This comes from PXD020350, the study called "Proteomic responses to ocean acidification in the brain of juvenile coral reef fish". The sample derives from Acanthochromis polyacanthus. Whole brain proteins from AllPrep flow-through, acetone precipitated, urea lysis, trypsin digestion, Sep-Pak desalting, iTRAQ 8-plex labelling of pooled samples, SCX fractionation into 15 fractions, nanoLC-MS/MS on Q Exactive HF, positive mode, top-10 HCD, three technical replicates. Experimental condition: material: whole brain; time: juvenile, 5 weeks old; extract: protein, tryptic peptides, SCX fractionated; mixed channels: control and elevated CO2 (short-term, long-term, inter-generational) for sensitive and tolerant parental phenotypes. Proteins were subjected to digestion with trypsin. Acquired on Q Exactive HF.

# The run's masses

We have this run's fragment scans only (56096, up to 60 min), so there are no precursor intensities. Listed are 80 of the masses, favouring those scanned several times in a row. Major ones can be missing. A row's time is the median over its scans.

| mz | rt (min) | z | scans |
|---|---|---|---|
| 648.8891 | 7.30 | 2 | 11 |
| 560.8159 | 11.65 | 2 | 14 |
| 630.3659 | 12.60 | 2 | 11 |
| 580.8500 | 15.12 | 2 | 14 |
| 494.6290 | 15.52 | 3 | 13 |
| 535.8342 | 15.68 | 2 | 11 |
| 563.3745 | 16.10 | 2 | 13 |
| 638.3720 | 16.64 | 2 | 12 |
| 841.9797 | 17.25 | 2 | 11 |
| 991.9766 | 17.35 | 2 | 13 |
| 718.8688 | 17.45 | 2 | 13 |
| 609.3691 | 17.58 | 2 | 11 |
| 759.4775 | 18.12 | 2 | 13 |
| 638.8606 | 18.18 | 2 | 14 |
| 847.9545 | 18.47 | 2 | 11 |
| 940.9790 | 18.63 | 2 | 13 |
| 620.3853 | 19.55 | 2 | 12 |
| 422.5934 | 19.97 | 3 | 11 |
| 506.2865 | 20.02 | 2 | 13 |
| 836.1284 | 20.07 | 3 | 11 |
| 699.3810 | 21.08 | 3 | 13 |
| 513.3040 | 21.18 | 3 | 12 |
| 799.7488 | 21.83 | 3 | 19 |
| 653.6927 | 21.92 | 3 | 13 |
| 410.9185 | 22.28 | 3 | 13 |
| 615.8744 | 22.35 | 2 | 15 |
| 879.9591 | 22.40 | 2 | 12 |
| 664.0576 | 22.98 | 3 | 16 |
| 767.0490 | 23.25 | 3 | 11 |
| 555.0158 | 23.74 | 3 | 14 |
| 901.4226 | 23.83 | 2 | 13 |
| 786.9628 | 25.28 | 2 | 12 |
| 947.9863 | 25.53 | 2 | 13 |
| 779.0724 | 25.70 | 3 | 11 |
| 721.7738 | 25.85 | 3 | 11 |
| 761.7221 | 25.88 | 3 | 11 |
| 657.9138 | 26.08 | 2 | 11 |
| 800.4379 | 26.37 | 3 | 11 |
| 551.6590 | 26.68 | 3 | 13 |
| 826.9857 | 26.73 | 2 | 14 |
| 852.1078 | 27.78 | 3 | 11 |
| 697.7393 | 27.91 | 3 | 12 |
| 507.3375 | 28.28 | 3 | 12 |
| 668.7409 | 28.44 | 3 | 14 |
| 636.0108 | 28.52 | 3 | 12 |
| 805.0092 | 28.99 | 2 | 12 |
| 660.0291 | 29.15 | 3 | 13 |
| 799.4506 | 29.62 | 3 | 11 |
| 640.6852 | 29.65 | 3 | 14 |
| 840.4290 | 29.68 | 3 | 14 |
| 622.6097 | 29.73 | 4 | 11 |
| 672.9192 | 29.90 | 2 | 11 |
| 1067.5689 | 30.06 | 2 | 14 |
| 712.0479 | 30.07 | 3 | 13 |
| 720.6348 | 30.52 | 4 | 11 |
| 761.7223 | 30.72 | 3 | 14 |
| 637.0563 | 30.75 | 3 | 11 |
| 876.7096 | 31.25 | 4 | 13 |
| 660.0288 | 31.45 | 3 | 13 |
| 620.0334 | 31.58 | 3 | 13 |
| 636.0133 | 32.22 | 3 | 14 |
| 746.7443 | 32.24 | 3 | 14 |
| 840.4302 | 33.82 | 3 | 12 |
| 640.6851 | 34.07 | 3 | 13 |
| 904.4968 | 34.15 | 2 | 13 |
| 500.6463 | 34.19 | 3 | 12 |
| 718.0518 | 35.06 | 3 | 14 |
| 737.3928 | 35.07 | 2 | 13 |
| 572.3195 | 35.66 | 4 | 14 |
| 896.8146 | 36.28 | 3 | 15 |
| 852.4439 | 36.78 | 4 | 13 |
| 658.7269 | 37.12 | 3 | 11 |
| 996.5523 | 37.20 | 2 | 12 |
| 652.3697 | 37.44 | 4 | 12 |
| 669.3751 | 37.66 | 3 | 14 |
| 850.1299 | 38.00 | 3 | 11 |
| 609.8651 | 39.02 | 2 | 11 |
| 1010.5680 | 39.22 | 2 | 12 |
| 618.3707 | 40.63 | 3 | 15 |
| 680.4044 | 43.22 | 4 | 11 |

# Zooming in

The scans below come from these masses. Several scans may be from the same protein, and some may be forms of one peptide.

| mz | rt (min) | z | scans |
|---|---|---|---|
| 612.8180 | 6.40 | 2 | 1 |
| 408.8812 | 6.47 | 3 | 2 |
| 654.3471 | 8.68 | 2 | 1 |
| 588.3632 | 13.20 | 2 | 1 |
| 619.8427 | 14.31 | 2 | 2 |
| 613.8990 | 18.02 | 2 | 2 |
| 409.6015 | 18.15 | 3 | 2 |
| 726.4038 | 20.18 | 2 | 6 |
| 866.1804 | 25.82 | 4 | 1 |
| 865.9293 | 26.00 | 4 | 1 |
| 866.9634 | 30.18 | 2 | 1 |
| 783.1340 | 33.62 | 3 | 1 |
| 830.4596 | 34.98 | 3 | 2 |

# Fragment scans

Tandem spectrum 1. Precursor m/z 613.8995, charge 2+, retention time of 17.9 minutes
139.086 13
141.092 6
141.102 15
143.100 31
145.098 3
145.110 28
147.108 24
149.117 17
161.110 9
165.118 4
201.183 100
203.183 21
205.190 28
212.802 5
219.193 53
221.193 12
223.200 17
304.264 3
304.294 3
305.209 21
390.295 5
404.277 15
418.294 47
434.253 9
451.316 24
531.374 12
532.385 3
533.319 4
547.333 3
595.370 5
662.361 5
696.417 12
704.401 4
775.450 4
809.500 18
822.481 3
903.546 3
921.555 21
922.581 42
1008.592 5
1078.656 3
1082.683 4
What each peak is: -
First choice: unidentified

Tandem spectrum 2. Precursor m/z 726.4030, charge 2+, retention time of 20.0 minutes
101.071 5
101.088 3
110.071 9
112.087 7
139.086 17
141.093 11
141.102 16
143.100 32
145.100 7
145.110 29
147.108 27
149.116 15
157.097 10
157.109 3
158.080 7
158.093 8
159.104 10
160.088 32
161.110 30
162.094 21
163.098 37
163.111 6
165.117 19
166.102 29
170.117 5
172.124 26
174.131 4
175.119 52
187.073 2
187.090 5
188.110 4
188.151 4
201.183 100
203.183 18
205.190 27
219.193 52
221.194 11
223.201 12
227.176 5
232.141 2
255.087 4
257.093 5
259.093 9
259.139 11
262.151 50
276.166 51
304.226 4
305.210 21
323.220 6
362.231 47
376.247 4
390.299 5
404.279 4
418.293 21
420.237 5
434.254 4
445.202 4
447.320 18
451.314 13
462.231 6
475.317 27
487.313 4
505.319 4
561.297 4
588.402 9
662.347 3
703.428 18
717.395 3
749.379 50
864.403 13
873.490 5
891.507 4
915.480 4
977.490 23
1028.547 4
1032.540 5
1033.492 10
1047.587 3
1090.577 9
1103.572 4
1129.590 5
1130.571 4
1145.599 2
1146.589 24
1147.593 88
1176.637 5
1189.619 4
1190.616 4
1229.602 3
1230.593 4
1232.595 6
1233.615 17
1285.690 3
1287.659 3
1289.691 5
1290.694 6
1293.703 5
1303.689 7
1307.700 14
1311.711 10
What each peak is: [(175.119, "y1"), (276.166, "y2"), (462.231, "y4"), (561.297, "y5"), (662.347, "y6"), (749.379, "y7"), (864.403, "y8"), (977.490, "y9"), (1090.577, "y10"), (362.231, "b1"), (475.317, "b2"), (588.402, "b3"), (703.428, "b4"), (891.507, "b6"), (1047.587, "b8"), (1176.637, "b9"), (157.109, "y1-H2O"), (158.093, "y1-NH3"), (259.139, "y2-NH3"), (445.202, "y4-NH3"), (873.490, "b6-H2O"), (447.320, "a2"), (717.395, "precursor-H2O++"), (112.087, "Imm-R-NH3"), (305.210, "cleaved tag")]
First choice: [+304.2054]-GIIDSTVGETR
Conf.: very strong

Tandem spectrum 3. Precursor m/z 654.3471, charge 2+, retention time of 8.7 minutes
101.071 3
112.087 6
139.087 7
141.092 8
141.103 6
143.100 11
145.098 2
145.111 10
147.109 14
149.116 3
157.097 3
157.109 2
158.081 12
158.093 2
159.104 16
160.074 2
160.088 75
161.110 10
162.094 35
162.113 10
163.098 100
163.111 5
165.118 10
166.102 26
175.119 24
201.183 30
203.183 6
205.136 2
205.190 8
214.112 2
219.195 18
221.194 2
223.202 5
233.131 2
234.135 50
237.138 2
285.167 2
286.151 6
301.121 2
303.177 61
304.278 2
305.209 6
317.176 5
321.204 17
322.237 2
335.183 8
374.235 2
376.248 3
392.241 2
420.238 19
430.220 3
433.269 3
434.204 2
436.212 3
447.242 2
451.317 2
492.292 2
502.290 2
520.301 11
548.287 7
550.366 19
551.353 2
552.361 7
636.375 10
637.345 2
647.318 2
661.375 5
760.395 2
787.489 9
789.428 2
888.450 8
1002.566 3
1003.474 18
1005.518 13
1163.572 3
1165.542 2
What each peak is: [(175.119, "y1"), (303.177, "y2"), (647.318, "y5"), (760.395, "y6"), (888.450, "y7"), (420.238, "b1"), (548.287, "b2"), (661.375, "b3"), (789.428, "b4"), (1005.518, "b6"), (157.109, "y1-H2O"), (158.093, "y1-NH3"), (285.167, "y2-H2O"), (286.151, "y2-NH3"), (436.212, "y7-NH3++"), (392.241, "a1"), (520.301, "a2"), (101.071, "Imm-Q"), (112.087, "Imm-R-NH3"), (305.209, "cleaved tag")]
First choice: [+304.2054]-DQIQTDQR
Conf.: very strong

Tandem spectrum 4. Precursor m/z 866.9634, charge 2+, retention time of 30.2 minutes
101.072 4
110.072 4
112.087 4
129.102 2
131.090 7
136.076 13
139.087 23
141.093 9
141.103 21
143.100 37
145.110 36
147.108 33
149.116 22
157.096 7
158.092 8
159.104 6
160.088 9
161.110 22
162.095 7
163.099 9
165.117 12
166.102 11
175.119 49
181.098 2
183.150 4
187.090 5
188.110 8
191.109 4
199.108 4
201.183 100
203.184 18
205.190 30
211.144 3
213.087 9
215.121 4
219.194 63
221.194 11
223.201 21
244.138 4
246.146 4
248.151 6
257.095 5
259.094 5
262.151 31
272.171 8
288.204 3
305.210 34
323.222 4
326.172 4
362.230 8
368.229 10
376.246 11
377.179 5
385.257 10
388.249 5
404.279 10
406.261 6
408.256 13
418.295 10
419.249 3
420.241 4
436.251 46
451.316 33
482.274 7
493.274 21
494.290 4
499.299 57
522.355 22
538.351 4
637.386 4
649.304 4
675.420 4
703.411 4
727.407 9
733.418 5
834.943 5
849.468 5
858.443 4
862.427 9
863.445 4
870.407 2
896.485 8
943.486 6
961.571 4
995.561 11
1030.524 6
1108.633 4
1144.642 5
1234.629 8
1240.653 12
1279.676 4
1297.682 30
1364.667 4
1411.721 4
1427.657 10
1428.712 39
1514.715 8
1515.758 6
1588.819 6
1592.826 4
What each peak is: [(175.119, "y1"), (288.204, "y2"), (385.257, "y3"), (499.299, "y4"), (727.407, "y6"), (943.486, "y8"), (1030.524, "y9"), (1240.653, "y11"), (1297.682, "y12"), (436.251, "b1"), (493.274, "b2"), (703.411, "b4"), (1234.629, "b9"), (158.092, "y1-NH3"), (368.229, "y3-NH3"), (482.274, "y4-NH3"), (1279.676, "y12-H2O"), (1428.712, "b11-NH3"), (408.256, "a1"), (675.420, "a4"), (858.443, "precursor-NH3++"), (112.087, "Imm-R-NH3"), (305.210, "cleaved tag")]
First choice: [+304.2054]-MGPLSSELDNPLR
Conf.: very strong

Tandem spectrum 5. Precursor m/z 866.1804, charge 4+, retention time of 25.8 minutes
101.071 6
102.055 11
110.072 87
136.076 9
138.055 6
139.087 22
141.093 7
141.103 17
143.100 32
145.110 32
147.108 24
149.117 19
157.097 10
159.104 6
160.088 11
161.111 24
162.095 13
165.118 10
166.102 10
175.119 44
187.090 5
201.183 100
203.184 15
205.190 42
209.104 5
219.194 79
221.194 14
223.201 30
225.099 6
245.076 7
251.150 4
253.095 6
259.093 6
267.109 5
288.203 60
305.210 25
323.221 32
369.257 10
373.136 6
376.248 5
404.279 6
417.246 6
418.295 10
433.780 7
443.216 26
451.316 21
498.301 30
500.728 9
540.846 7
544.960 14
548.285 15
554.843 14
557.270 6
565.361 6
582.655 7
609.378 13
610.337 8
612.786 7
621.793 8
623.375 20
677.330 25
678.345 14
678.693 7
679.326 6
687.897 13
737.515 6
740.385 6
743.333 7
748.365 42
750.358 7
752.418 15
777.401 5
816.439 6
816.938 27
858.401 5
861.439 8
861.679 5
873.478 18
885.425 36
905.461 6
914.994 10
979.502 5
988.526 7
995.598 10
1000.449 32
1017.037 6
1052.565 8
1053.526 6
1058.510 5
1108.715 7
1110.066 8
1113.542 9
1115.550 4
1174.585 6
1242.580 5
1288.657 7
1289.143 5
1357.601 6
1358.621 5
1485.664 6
What each peak is: [(175.119, "y1"), (288.203, "y2"), (417.246, "y3"), (548.285, "y4"), (677.330, "y5"), (748.365, "y6"), (885.425, "y7"), (443.216, "y7++"), (1000.449, "y8"), (500.728, "y8++"), (1113.542, "y9"), (557.270, "y9++"), (1242.580, "y10"), (621.793, "y10++"), (1357.601, "y11"), (1485.664, "y13"), (743.333, "y13++"), (737.515, "b1"), (369.257, "b1++"), (433.780, "b2++"), (995.598, "b3"), (498.301, "b3++"), (554.843, "b4++"), (623.375, "b5++"), (687.897, "b6++"), (752.418, "b7++"), (816.938, "b8++"), (544.960, "b8+++"), (873.478, "b9++"), (582.655, "b9+++"), (988.526, "b11++"), (1017.037, "b12++"), (1052.565, "b13++"), (1110.066, "b14++"), (740.385, "b14+++"), (1174.585, "b15++"), (1288.657, "b17++"), (1058.510, "b22+++"), (612.786, "y10-H2O++"), (914.994, "b10-H2O++"), (861.679, "precursor-NH3++++"), (209.104, "internal HA"), (225.099, "internal DH-CO"), (245.076, "internal DE"), (251.150, "internal IH"), (253.095, "internal DH"), (259.093, "internal EE"), (267.109, "internal HE"), (373.136, "internal EGAD"), (102.055, "Imm-E"), (110.072, "Imm-H"), (305.210, "cleaved tag")]
First choice: [+304.2054]-K[+304.2054]EEIHEEELTEGADEIDHAEMELR at M+1
Conf.: very strong

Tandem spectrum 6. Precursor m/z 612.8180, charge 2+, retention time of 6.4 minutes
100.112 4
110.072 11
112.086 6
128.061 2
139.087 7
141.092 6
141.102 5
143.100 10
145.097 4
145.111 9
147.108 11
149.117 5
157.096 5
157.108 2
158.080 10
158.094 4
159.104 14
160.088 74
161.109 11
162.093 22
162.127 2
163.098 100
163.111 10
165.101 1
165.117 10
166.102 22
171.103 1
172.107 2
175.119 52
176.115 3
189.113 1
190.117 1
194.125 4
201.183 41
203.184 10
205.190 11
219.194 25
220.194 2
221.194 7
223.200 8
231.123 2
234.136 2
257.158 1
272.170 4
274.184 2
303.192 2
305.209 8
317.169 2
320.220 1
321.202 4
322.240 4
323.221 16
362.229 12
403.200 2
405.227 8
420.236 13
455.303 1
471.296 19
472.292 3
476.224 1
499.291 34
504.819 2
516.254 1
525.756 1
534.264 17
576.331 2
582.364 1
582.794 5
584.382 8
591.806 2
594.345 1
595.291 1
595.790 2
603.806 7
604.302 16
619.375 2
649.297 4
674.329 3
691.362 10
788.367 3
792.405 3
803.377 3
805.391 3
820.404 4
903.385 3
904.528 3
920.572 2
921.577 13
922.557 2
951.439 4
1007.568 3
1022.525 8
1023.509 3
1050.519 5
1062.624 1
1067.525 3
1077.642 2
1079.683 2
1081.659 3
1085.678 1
What each peak is: [(175.119, "y1"), (274.184, "y2"), (405.227, "y3"), (534.264, "y4"), (649.297, "y5"), (805.391, "y6"), (403.200, "y6++"), (420.236, "b1"), (576.331, "b2"), (691.362, "b3"), (820.404, "b4"), (951.439, "b5"), (476.224, "b5++"), (1050.519, "b6"), (525.756, "b6++"), (157.108, "y1-H2O"), (158.094, "y1-NH3"), (257.158, "y2-NH3"), (516.254, "y4-H2O"), (788.367, "y6-NH3"), (674.329, "b3-NH3"), (803.377, "b4-NH3"), (792.405, "a4"), (603.806, "precursor-H2O++"), (604.302, "precursor-NH3++"), (112.086, "Imm-R-NH3"), (305.209, "cleaved tag")]
First choice: [+304.2054]-DRDEMVR
Conf.: very strong

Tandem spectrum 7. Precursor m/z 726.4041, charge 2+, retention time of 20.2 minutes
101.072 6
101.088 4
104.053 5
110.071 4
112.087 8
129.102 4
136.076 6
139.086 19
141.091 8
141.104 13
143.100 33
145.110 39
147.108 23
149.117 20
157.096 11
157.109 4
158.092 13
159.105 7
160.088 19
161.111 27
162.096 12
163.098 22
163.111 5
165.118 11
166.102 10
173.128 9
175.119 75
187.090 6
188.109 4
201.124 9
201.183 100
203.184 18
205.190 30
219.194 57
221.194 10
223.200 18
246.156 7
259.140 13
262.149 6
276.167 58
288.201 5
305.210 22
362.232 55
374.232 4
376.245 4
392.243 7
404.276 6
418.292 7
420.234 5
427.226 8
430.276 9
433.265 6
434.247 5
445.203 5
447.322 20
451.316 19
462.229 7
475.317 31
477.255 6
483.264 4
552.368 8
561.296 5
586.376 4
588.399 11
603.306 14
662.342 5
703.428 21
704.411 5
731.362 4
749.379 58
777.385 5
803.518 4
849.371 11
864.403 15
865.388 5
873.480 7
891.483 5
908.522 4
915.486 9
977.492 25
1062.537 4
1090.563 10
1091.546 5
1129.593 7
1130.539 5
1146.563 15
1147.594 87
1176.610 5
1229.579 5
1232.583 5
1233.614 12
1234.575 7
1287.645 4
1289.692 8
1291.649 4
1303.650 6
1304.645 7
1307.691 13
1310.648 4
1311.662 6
Same precursor as scan 2 and at about the same time. Shared peaks include that scan's y2, y4, y5, y6, y7, y8, y9 and y10.
What each peak is: [(175.119, "y1"), (276.167, "y2"), (462.229, "y4"), (561.296, "y5"), (662.342, "y6"), (749.379, "y7"), (864.403, "y8"), (977.492, "y9"), (1090.563, "y10"), (362.232, "b1"), (475.317, "b2"), (588.399, "b3"), (703.428, "b4"), (157.109, "y1-H2O"), (158.092, "y1-NH3"), (259.140, "y2-NH3"), (445.203, "y4-NH3"), (731.362, "y7-H2O"), (447.322, "a2"), (112.087, "Imm-R-NH3"), (305.210, "cleaved tag")]
First choice: [+304.2054]-GIIDSTVGETR
Conf.: very strong

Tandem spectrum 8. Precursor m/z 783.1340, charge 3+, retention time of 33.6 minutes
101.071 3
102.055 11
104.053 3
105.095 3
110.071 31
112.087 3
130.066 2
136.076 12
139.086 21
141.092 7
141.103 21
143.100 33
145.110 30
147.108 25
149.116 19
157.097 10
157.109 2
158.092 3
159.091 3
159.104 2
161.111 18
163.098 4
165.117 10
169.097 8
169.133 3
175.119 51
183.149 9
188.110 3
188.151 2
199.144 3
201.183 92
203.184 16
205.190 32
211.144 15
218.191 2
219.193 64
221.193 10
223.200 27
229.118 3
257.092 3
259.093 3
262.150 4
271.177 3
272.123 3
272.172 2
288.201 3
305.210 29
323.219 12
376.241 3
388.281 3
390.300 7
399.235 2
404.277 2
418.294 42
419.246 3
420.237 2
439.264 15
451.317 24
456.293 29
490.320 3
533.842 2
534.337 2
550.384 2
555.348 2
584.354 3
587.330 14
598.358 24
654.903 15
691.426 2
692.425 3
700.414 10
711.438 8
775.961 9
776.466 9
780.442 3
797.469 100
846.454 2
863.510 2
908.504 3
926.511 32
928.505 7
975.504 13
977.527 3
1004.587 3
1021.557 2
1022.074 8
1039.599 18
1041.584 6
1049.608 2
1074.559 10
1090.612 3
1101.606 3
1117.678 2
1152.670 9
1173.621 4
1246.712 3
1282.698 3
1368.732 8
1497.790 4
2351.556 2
What each peak is: [(175.119, "y1"), (288.201, "y2"), (456.293, "y4"), (587.330, "y5"), (700.414, "y6"), (797.469, "y7"), (399.235, "y7++"), (926.511, "y8"), (1039.599, "y9"), (1152.670, "y10"), (1368.732, "y12"), (1497.790, "y13"), (418.294, "b1"), (490.320, "b3++"), (533.842, "b4++"), (598.358, "b5++"), (654.903, "b6++"), (711.438, "b7++"), (775.961, "b8++"), (157.109, "y1-H2O"), (158.092, "y1-NH3"), (271.177, "y2-NH3"), (439.264, "y4-NH3"), (780.442, "y7-NH3"), (908.504, "y8-H2O"), (1022.074, "b13-NH3++"), (390.300, "a1"), (102.055, "Imm-E"), (104.053, "Imm-M"), (112.087, "Imm-R-NH3"), (305.210, "cleaved tag"), (776.466, "b8++ isotope")]
First choice: [+304.2054]-LK[+304.2054]ESELLEPLMPAIR
Conf.: very strong

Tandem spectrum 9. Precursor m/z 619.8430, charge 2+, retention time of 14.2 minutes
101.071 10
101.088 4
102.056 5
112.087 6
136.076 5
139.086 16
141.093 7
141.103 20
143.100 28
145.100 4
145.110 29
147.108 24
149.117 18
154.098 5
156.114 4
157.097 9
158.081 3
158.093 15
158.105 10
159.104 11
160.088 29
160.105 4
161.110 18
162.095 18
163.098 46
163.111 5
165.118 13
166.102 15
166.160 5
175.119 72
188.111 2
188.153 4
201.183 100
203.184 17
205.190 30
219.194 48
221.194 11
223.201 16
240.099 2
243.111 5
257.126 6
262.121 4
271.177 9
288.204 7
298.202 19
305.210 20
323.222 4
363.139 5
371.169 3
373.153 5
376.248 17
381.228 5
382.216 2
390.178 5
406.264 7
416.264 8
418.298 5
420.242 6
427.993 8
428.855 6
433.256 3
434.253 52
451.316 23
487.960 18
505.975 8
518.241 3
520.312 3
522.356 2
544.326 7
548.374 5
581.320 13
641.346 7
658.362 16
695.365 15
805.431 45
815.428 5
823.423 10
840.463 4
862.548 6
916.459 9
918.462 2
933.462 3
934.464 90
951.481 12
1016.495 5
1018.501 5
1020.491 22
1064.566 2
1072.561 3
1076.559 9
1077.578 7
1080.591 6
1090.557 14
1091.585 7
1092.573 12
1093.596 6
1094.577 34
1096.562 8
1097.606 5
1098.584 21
What each peak is: [(175.119, "y1"), (288.204, "y2"), (416.264, "y3"), (658.362, "y5"), (805.431, "y6"), (434.253, "b1"), (581.320, "b2"), (695.365, "b3"), (823.423, "b4"), (951.481, "b5"), (1064.566, "b6"), (158.093, "y1-NH3"), (271.177, "y2-NH3"), (933.462, "b5-H2O"), (934.464, "b5-NH3"), (406.264, "a1"), (371.169, "internal NQQ"), (390.178, "internal FNQ"), (101.071, "Imm-Q"), (102.056, "Imm-E"), (112.087, "Imm-R-NH3"), (305.210, "cleaved tag")]
First choice: [+304.2054]-EFNQQIR
Conf.: very strong

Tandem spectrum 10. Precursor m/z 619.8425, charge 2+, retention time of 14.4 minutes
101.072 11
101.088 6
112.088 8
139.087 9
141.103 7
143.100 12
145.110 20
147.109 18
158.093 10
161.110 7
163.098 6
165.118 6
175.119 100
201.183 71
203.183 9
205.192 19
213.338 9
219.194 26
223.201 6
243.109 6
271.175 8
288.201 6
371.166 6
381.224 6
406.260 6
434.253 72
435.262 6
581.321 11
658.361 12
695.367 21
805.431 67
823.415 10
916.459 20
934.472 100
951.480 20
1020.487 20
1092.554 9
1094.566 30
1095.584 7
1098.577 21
The same precursor as scan 9 and at about the same time. Shared peaks include that scan's b2, b3, b4, b5, y1, y2, y5 and y6.
What each peak is: [(175.119, "y1"), (288.201, "y2"), (658.361, "y5"), (805.431, "y6"), (434.253, "b1"), (581.321, "b2"), (695.367, "b3"), (823.415, "b4"), (951.480, "b5"), (158.093, "y1-NH3"), (271.175, "y2-NH3"), (406.260, "a1"), (243.109, "internal NQ"), (371.166, "internal NQQ"), (101.072, "Imm-Q"), (112.088, "Imm-R-NH3")]
First choice: [+304.2054]-EFNQQIR
Conf.: very strong

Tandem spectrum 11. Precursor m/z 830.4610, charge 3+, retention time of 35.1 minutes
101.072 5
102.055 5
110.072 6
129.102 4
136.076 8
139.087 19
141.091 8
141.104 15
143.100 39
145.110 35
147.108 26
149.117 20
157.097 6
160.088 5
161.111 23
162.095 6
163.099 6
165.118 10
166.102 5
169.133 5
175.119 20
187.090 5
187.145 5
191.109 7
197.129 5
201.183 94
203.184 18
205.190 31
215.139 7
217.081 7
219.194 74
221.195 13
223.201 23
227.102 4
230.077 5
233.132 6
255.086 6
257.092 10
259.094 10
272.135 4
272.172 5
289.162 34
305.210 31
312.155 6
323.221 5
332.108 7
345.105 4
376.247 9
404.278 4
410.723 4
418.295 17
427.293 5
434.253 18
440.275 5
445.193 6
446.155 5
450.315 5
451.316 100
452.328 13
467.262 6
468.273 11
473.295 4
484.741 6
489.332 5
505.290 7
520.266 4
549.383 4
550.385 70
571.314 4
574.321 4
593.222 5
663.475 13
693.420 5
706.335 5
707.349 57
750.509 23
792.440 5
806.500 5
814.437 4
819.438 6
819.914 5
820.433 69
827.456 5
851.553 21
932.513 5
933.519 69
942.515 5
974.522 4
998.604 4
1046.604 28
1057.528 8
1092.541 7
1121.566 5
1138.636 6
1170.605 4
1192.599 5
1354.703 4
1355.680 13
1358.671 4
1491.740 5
What each peak is: [(451.316, "y1"), (550.385, "y2"), (663.475, "y3"), (750.509, "y4"), (851.553, "y5"), (998.604, "y6"), (434.253, "b1"), (505.290, "b2"), (707.349, "b4"), (820.433, "b5"), (933.519, "b6"), (1046.604, "b7"), (1491.740, "b11"), (574.321, "b3-H2O"), (792.440, "a5"), (332.108, "internal TDD"), (345.105, "internal DDN"), (445.193, "internal LTDD"), (102.055, "Imm-E"), (305.210, "cleaved tag")]
First choice: [+304.2054]-EASDIILTDDNFTSIVK[+304.2054]
Conf.: very strong

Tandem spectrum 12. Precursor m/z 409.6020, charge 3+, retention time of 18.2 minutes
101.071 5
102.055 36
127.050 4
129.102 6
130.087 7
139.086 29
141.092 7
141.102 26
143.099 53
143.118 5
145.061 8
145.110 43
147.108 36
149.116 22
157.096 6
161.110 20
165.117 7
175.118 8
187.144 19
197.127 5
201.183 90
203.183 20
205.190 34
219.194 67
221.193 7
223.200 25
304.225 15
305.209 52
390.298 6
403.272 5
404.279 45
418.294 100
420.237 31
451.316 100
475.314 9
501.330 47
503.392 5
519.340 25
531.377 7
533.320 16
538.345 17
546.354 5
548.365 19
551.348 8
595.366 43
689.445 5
What each peak is: -
First choice: no reliable match

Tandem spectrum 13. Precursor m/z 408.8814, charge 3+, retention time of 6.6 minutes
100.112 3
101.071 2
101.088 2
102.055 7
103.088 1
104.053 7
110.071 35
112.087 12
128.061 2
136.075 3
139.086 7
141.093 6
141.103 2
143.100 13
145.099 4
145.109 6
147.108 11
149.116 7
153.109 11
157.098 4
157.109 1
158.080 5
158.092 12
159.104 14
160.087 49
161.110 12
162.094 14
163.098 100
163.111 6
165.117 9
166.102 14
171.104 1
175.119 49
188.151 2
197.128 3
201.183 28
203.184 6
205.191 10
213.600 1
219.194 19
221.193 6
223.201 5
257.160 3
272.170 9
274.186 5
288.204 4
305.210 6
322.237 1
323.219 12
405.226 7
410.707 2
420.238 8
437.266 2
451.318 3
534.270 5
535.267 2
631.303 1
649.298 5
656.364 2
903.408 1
Same neutral mass as scan 6, in a different charge state and at about the same time. Recurring here: scan 6's b1, y1, y2, y3, y4 and y5.
What each peak is: [(175.119, "y1"), (274.186, "y2"), (405.226, "y3"), (534.270, "y4"), (649.298, "y5"), (420.238, "b1"), (410.707, "b4++"), (157.109, "y1-H2O"), (158.092, "y1-NH3"), (257.160, "y2-NH3"), (102.055, "Imm-E"), (104.053, "Imm-M"), (112.087, "Imm-R-NH3"), (305.210, "cleaved tag")]
First choice: [+304.2054]-DRDEMVR
Conf.: very strong

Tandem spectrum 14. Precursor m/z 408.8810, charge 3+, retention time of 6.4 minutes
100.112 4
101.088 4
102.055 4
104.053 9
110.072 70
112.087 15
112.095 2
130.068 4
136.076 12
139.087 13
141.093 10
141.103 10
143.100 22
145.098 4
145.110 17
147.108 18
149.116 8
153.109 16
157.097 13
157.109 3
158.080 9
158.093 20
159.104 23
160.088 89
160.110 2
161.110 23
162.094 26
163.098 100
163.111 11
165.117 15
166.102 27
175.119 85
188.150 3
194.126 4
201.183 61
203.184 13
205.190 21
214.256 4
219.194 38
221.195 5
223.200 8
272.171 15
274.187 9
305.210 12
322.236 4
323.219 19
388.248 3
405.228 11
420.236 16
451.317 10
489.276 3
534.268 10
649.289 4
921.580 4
Same neutral mass as scan 6, in a different charge state and at about the same time. The peaks in common include scan 6's b1, y1, y2, y3, y4 and y5.
What each peak is: [(175.119, "y1"), (274.187, "y2"), (405.228, "y3"), (534.268, "y4"), (649.289, "y5"), (420.236, "b1"), (157.109, "y1-H2O"), (158.093, "y1-NH3"), (102.055, "Imm-E"), (104.053, "Imm-M"), (112.087, "Imm-R-NH3"), (305.210, "cleaved tag")]
First choice: [+304.2054]-DRDEMVR
Conf.: very strong

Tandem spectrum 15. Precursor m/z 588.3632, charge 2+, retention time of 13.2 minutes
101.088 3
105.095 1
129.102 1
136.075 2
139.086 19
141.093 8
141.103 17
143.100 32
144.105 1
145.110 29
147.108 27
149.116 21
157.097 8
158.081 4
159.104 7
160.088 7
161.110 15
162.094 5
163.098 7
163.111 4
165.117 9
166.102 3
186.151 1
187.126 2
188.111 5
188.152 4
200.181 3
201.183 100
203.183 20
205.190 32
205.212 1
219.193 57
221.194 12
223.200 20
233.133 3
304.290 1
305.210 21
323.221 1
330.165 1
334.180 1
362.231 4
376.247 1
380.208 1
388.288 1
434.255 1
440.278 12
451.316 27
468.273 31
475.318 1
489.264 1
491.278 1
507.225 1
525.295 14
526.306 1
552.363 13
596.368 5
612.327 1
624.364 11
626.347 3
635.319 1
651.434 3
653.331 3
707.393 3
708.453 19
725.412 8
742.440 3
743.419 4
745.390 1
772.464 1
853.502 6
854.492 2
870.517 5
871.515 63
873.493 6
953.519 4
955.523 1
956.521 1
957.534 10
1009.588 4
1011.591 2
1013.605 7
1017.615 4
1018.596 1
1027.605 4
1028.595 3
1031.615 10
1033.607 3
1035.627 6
What each peak is: -
First choice: none found

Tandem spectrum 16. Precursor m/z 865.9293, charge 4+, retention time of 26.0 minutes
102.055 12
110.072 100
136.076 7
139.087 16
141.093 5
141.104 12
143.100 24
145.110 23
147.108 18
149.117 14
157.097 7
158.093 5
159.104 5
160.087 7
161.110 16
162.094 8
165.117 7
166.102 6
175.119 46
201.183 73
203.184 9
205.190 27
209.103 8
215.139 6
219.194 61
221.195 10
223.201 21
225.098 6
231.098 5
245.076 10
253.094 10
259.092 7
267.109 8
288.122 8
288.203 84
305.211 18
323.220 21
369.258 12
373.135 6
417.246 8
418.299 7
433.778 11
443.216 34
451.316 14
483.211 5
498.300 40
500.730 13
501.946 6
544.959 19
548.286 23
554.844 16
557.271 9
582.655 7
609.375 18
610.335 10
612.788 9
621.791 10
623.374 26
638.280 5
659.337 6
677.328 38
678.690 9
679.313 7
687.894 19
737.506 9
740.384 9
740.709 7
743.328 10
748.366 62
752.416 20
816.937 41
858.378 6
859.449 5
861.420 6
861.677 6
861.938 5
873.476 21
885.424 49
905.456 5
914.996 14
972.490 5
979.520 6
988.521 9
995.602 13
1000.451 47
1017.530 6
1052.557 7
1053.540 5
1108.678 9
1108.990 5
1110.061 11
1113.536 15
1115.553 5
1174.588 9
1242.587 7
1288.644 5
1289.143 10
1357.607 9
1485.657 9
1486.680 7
What each peak is: [(175.119, "y1"), (288.203, "y2"), (417.246, "y3"), (548.286, "y4"), (677.328, "y5"), (748.366, "y6"), (885.424, "y7"), (443.216, "y7++"), (1000.451, "y8"), (500.730, "y8++"), (1113.536, "y9"), (557.271, "y9++"), (1242.587, "y10"), (621.791, "y10++"), (1357.607, "y11"), (679.313, "y11++"), (1485.657, "y13"), (743.328, "y13++"), (858.378, "y15++"), (737.506, "b1"), (369.258, "b1++"), (433.778, "b2++"), (995.602, "b3"), (498.300, "b3++"), (1108.678, "b4"), (554.844, "b4++"), (623.374, "b5++"), (687.894, "b6++"), (752.416, "b7++"), (501.946, "b7+++"), (816.937, "b8++"), (544.959, "b8+++"), (873.476, "b9++"), (582.655, "b9+++"), (988.521, "b11++"), (1052.557, "b13++"), (1110.061, "b14++"), (740.384, "b14+++"), (1174.588, "b15++"), (1288.644, "b17++"), (158.093, "y1-NH3"), (612.788, "y10-H2O++"), (914.996, "b10-H2O++"), (979.520, "b11-H2O++"), (861.420, "precursor-H2O++++"), (861.677, "precursor-NH3++++"), (209.103, "internal HA"), (215.139, "internal LT"), (225.098, "internal DH-CO"), (231.098, "internal TE"), (245.076, "internal DE"), (253.094, "internal DH"), (259.092, "internal EE"), (267.109, "internal HE"), (373.135, "internal EGAD"), (102.055, "Imm-E"), (110.072, "Imm-H"), (305.211, "cleaved tag"), (1289.143, "b17++ isotope")]
First choice: [+304.2054]-K[+304.2054]EEIHEEELTEGADEIDHAEMELR
Conf.: very strong

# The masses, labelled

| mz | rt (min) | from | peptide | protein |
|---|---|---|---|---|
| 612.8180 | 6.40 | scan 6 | [+304.2054]-DRDEMVR | Calcium-transporting ATPase (A0A3Q1GYX2) |
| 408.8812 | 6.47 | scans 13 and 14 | [+304.2054]-DRDEMVR | Calcium-transporting ATPase (A0A3Q1GYX2) |
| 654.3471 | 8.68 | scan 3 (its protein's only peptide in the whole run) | [+304.2054]-DQIQTDQR | Neuronal pentraxin-2-like (A0A3Q1FS26) (rests on one peptide) |
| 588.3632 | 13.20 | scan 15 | unknown | - |
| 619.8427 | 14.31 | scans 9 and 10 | [+304.2054]-EFNQQIR | Calcium-transporting ATPase (A0A3Q1GYX2) |
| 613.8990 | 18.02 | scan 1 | unknown | - |
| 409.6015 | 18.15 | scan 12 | unknown | - |
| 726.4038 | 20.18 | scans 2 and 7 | [+304.2054]-GIIDSTVGETR | Calcium-transporting ATPase (A0A3Q1GYX2) |
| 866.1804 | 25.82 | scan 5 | [+304.2054]-K[+304.2054]EEIHEEELTEGADEIDHAEMELR at M+1 | Calcium-transporting ATPase (A0A3Q1GYX2) |
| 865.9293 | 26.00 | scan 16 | [+304.2054]-K[+304.2054]EEIHEEELTEGADEIDHAEMELR | Calcium-transporting ATPase (A0A3Q1GYX2) |
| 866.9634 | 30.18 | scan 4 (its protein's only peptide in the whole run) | [+304.2054]-MGPLSSELDNPLR | ENPP2 (rests on one peptide) |
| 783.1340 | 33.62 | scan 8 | [+304.2054]-LK[+304.2054]ESELLEPLMPAIR | Coatomer subunit beta (A0A3Q1EGC1) |
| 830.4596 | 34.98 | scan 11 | [+304.2054]-EASDIILTDDNFTSIVK[+304.2054] | Calcium-transporting ATPase (A0A3Q1GYX2) |

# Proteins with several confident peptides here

- Scans 2, 5, 6, 7, 9, 10, 11, 13, 14 and 16: 5 peptides of Calcium-transporting ATPase (A0A3Q1GYX2). These scans cover residues 626-632, 736-742, 777-787, 822-838 and 1076-1099 of its 1196 residues.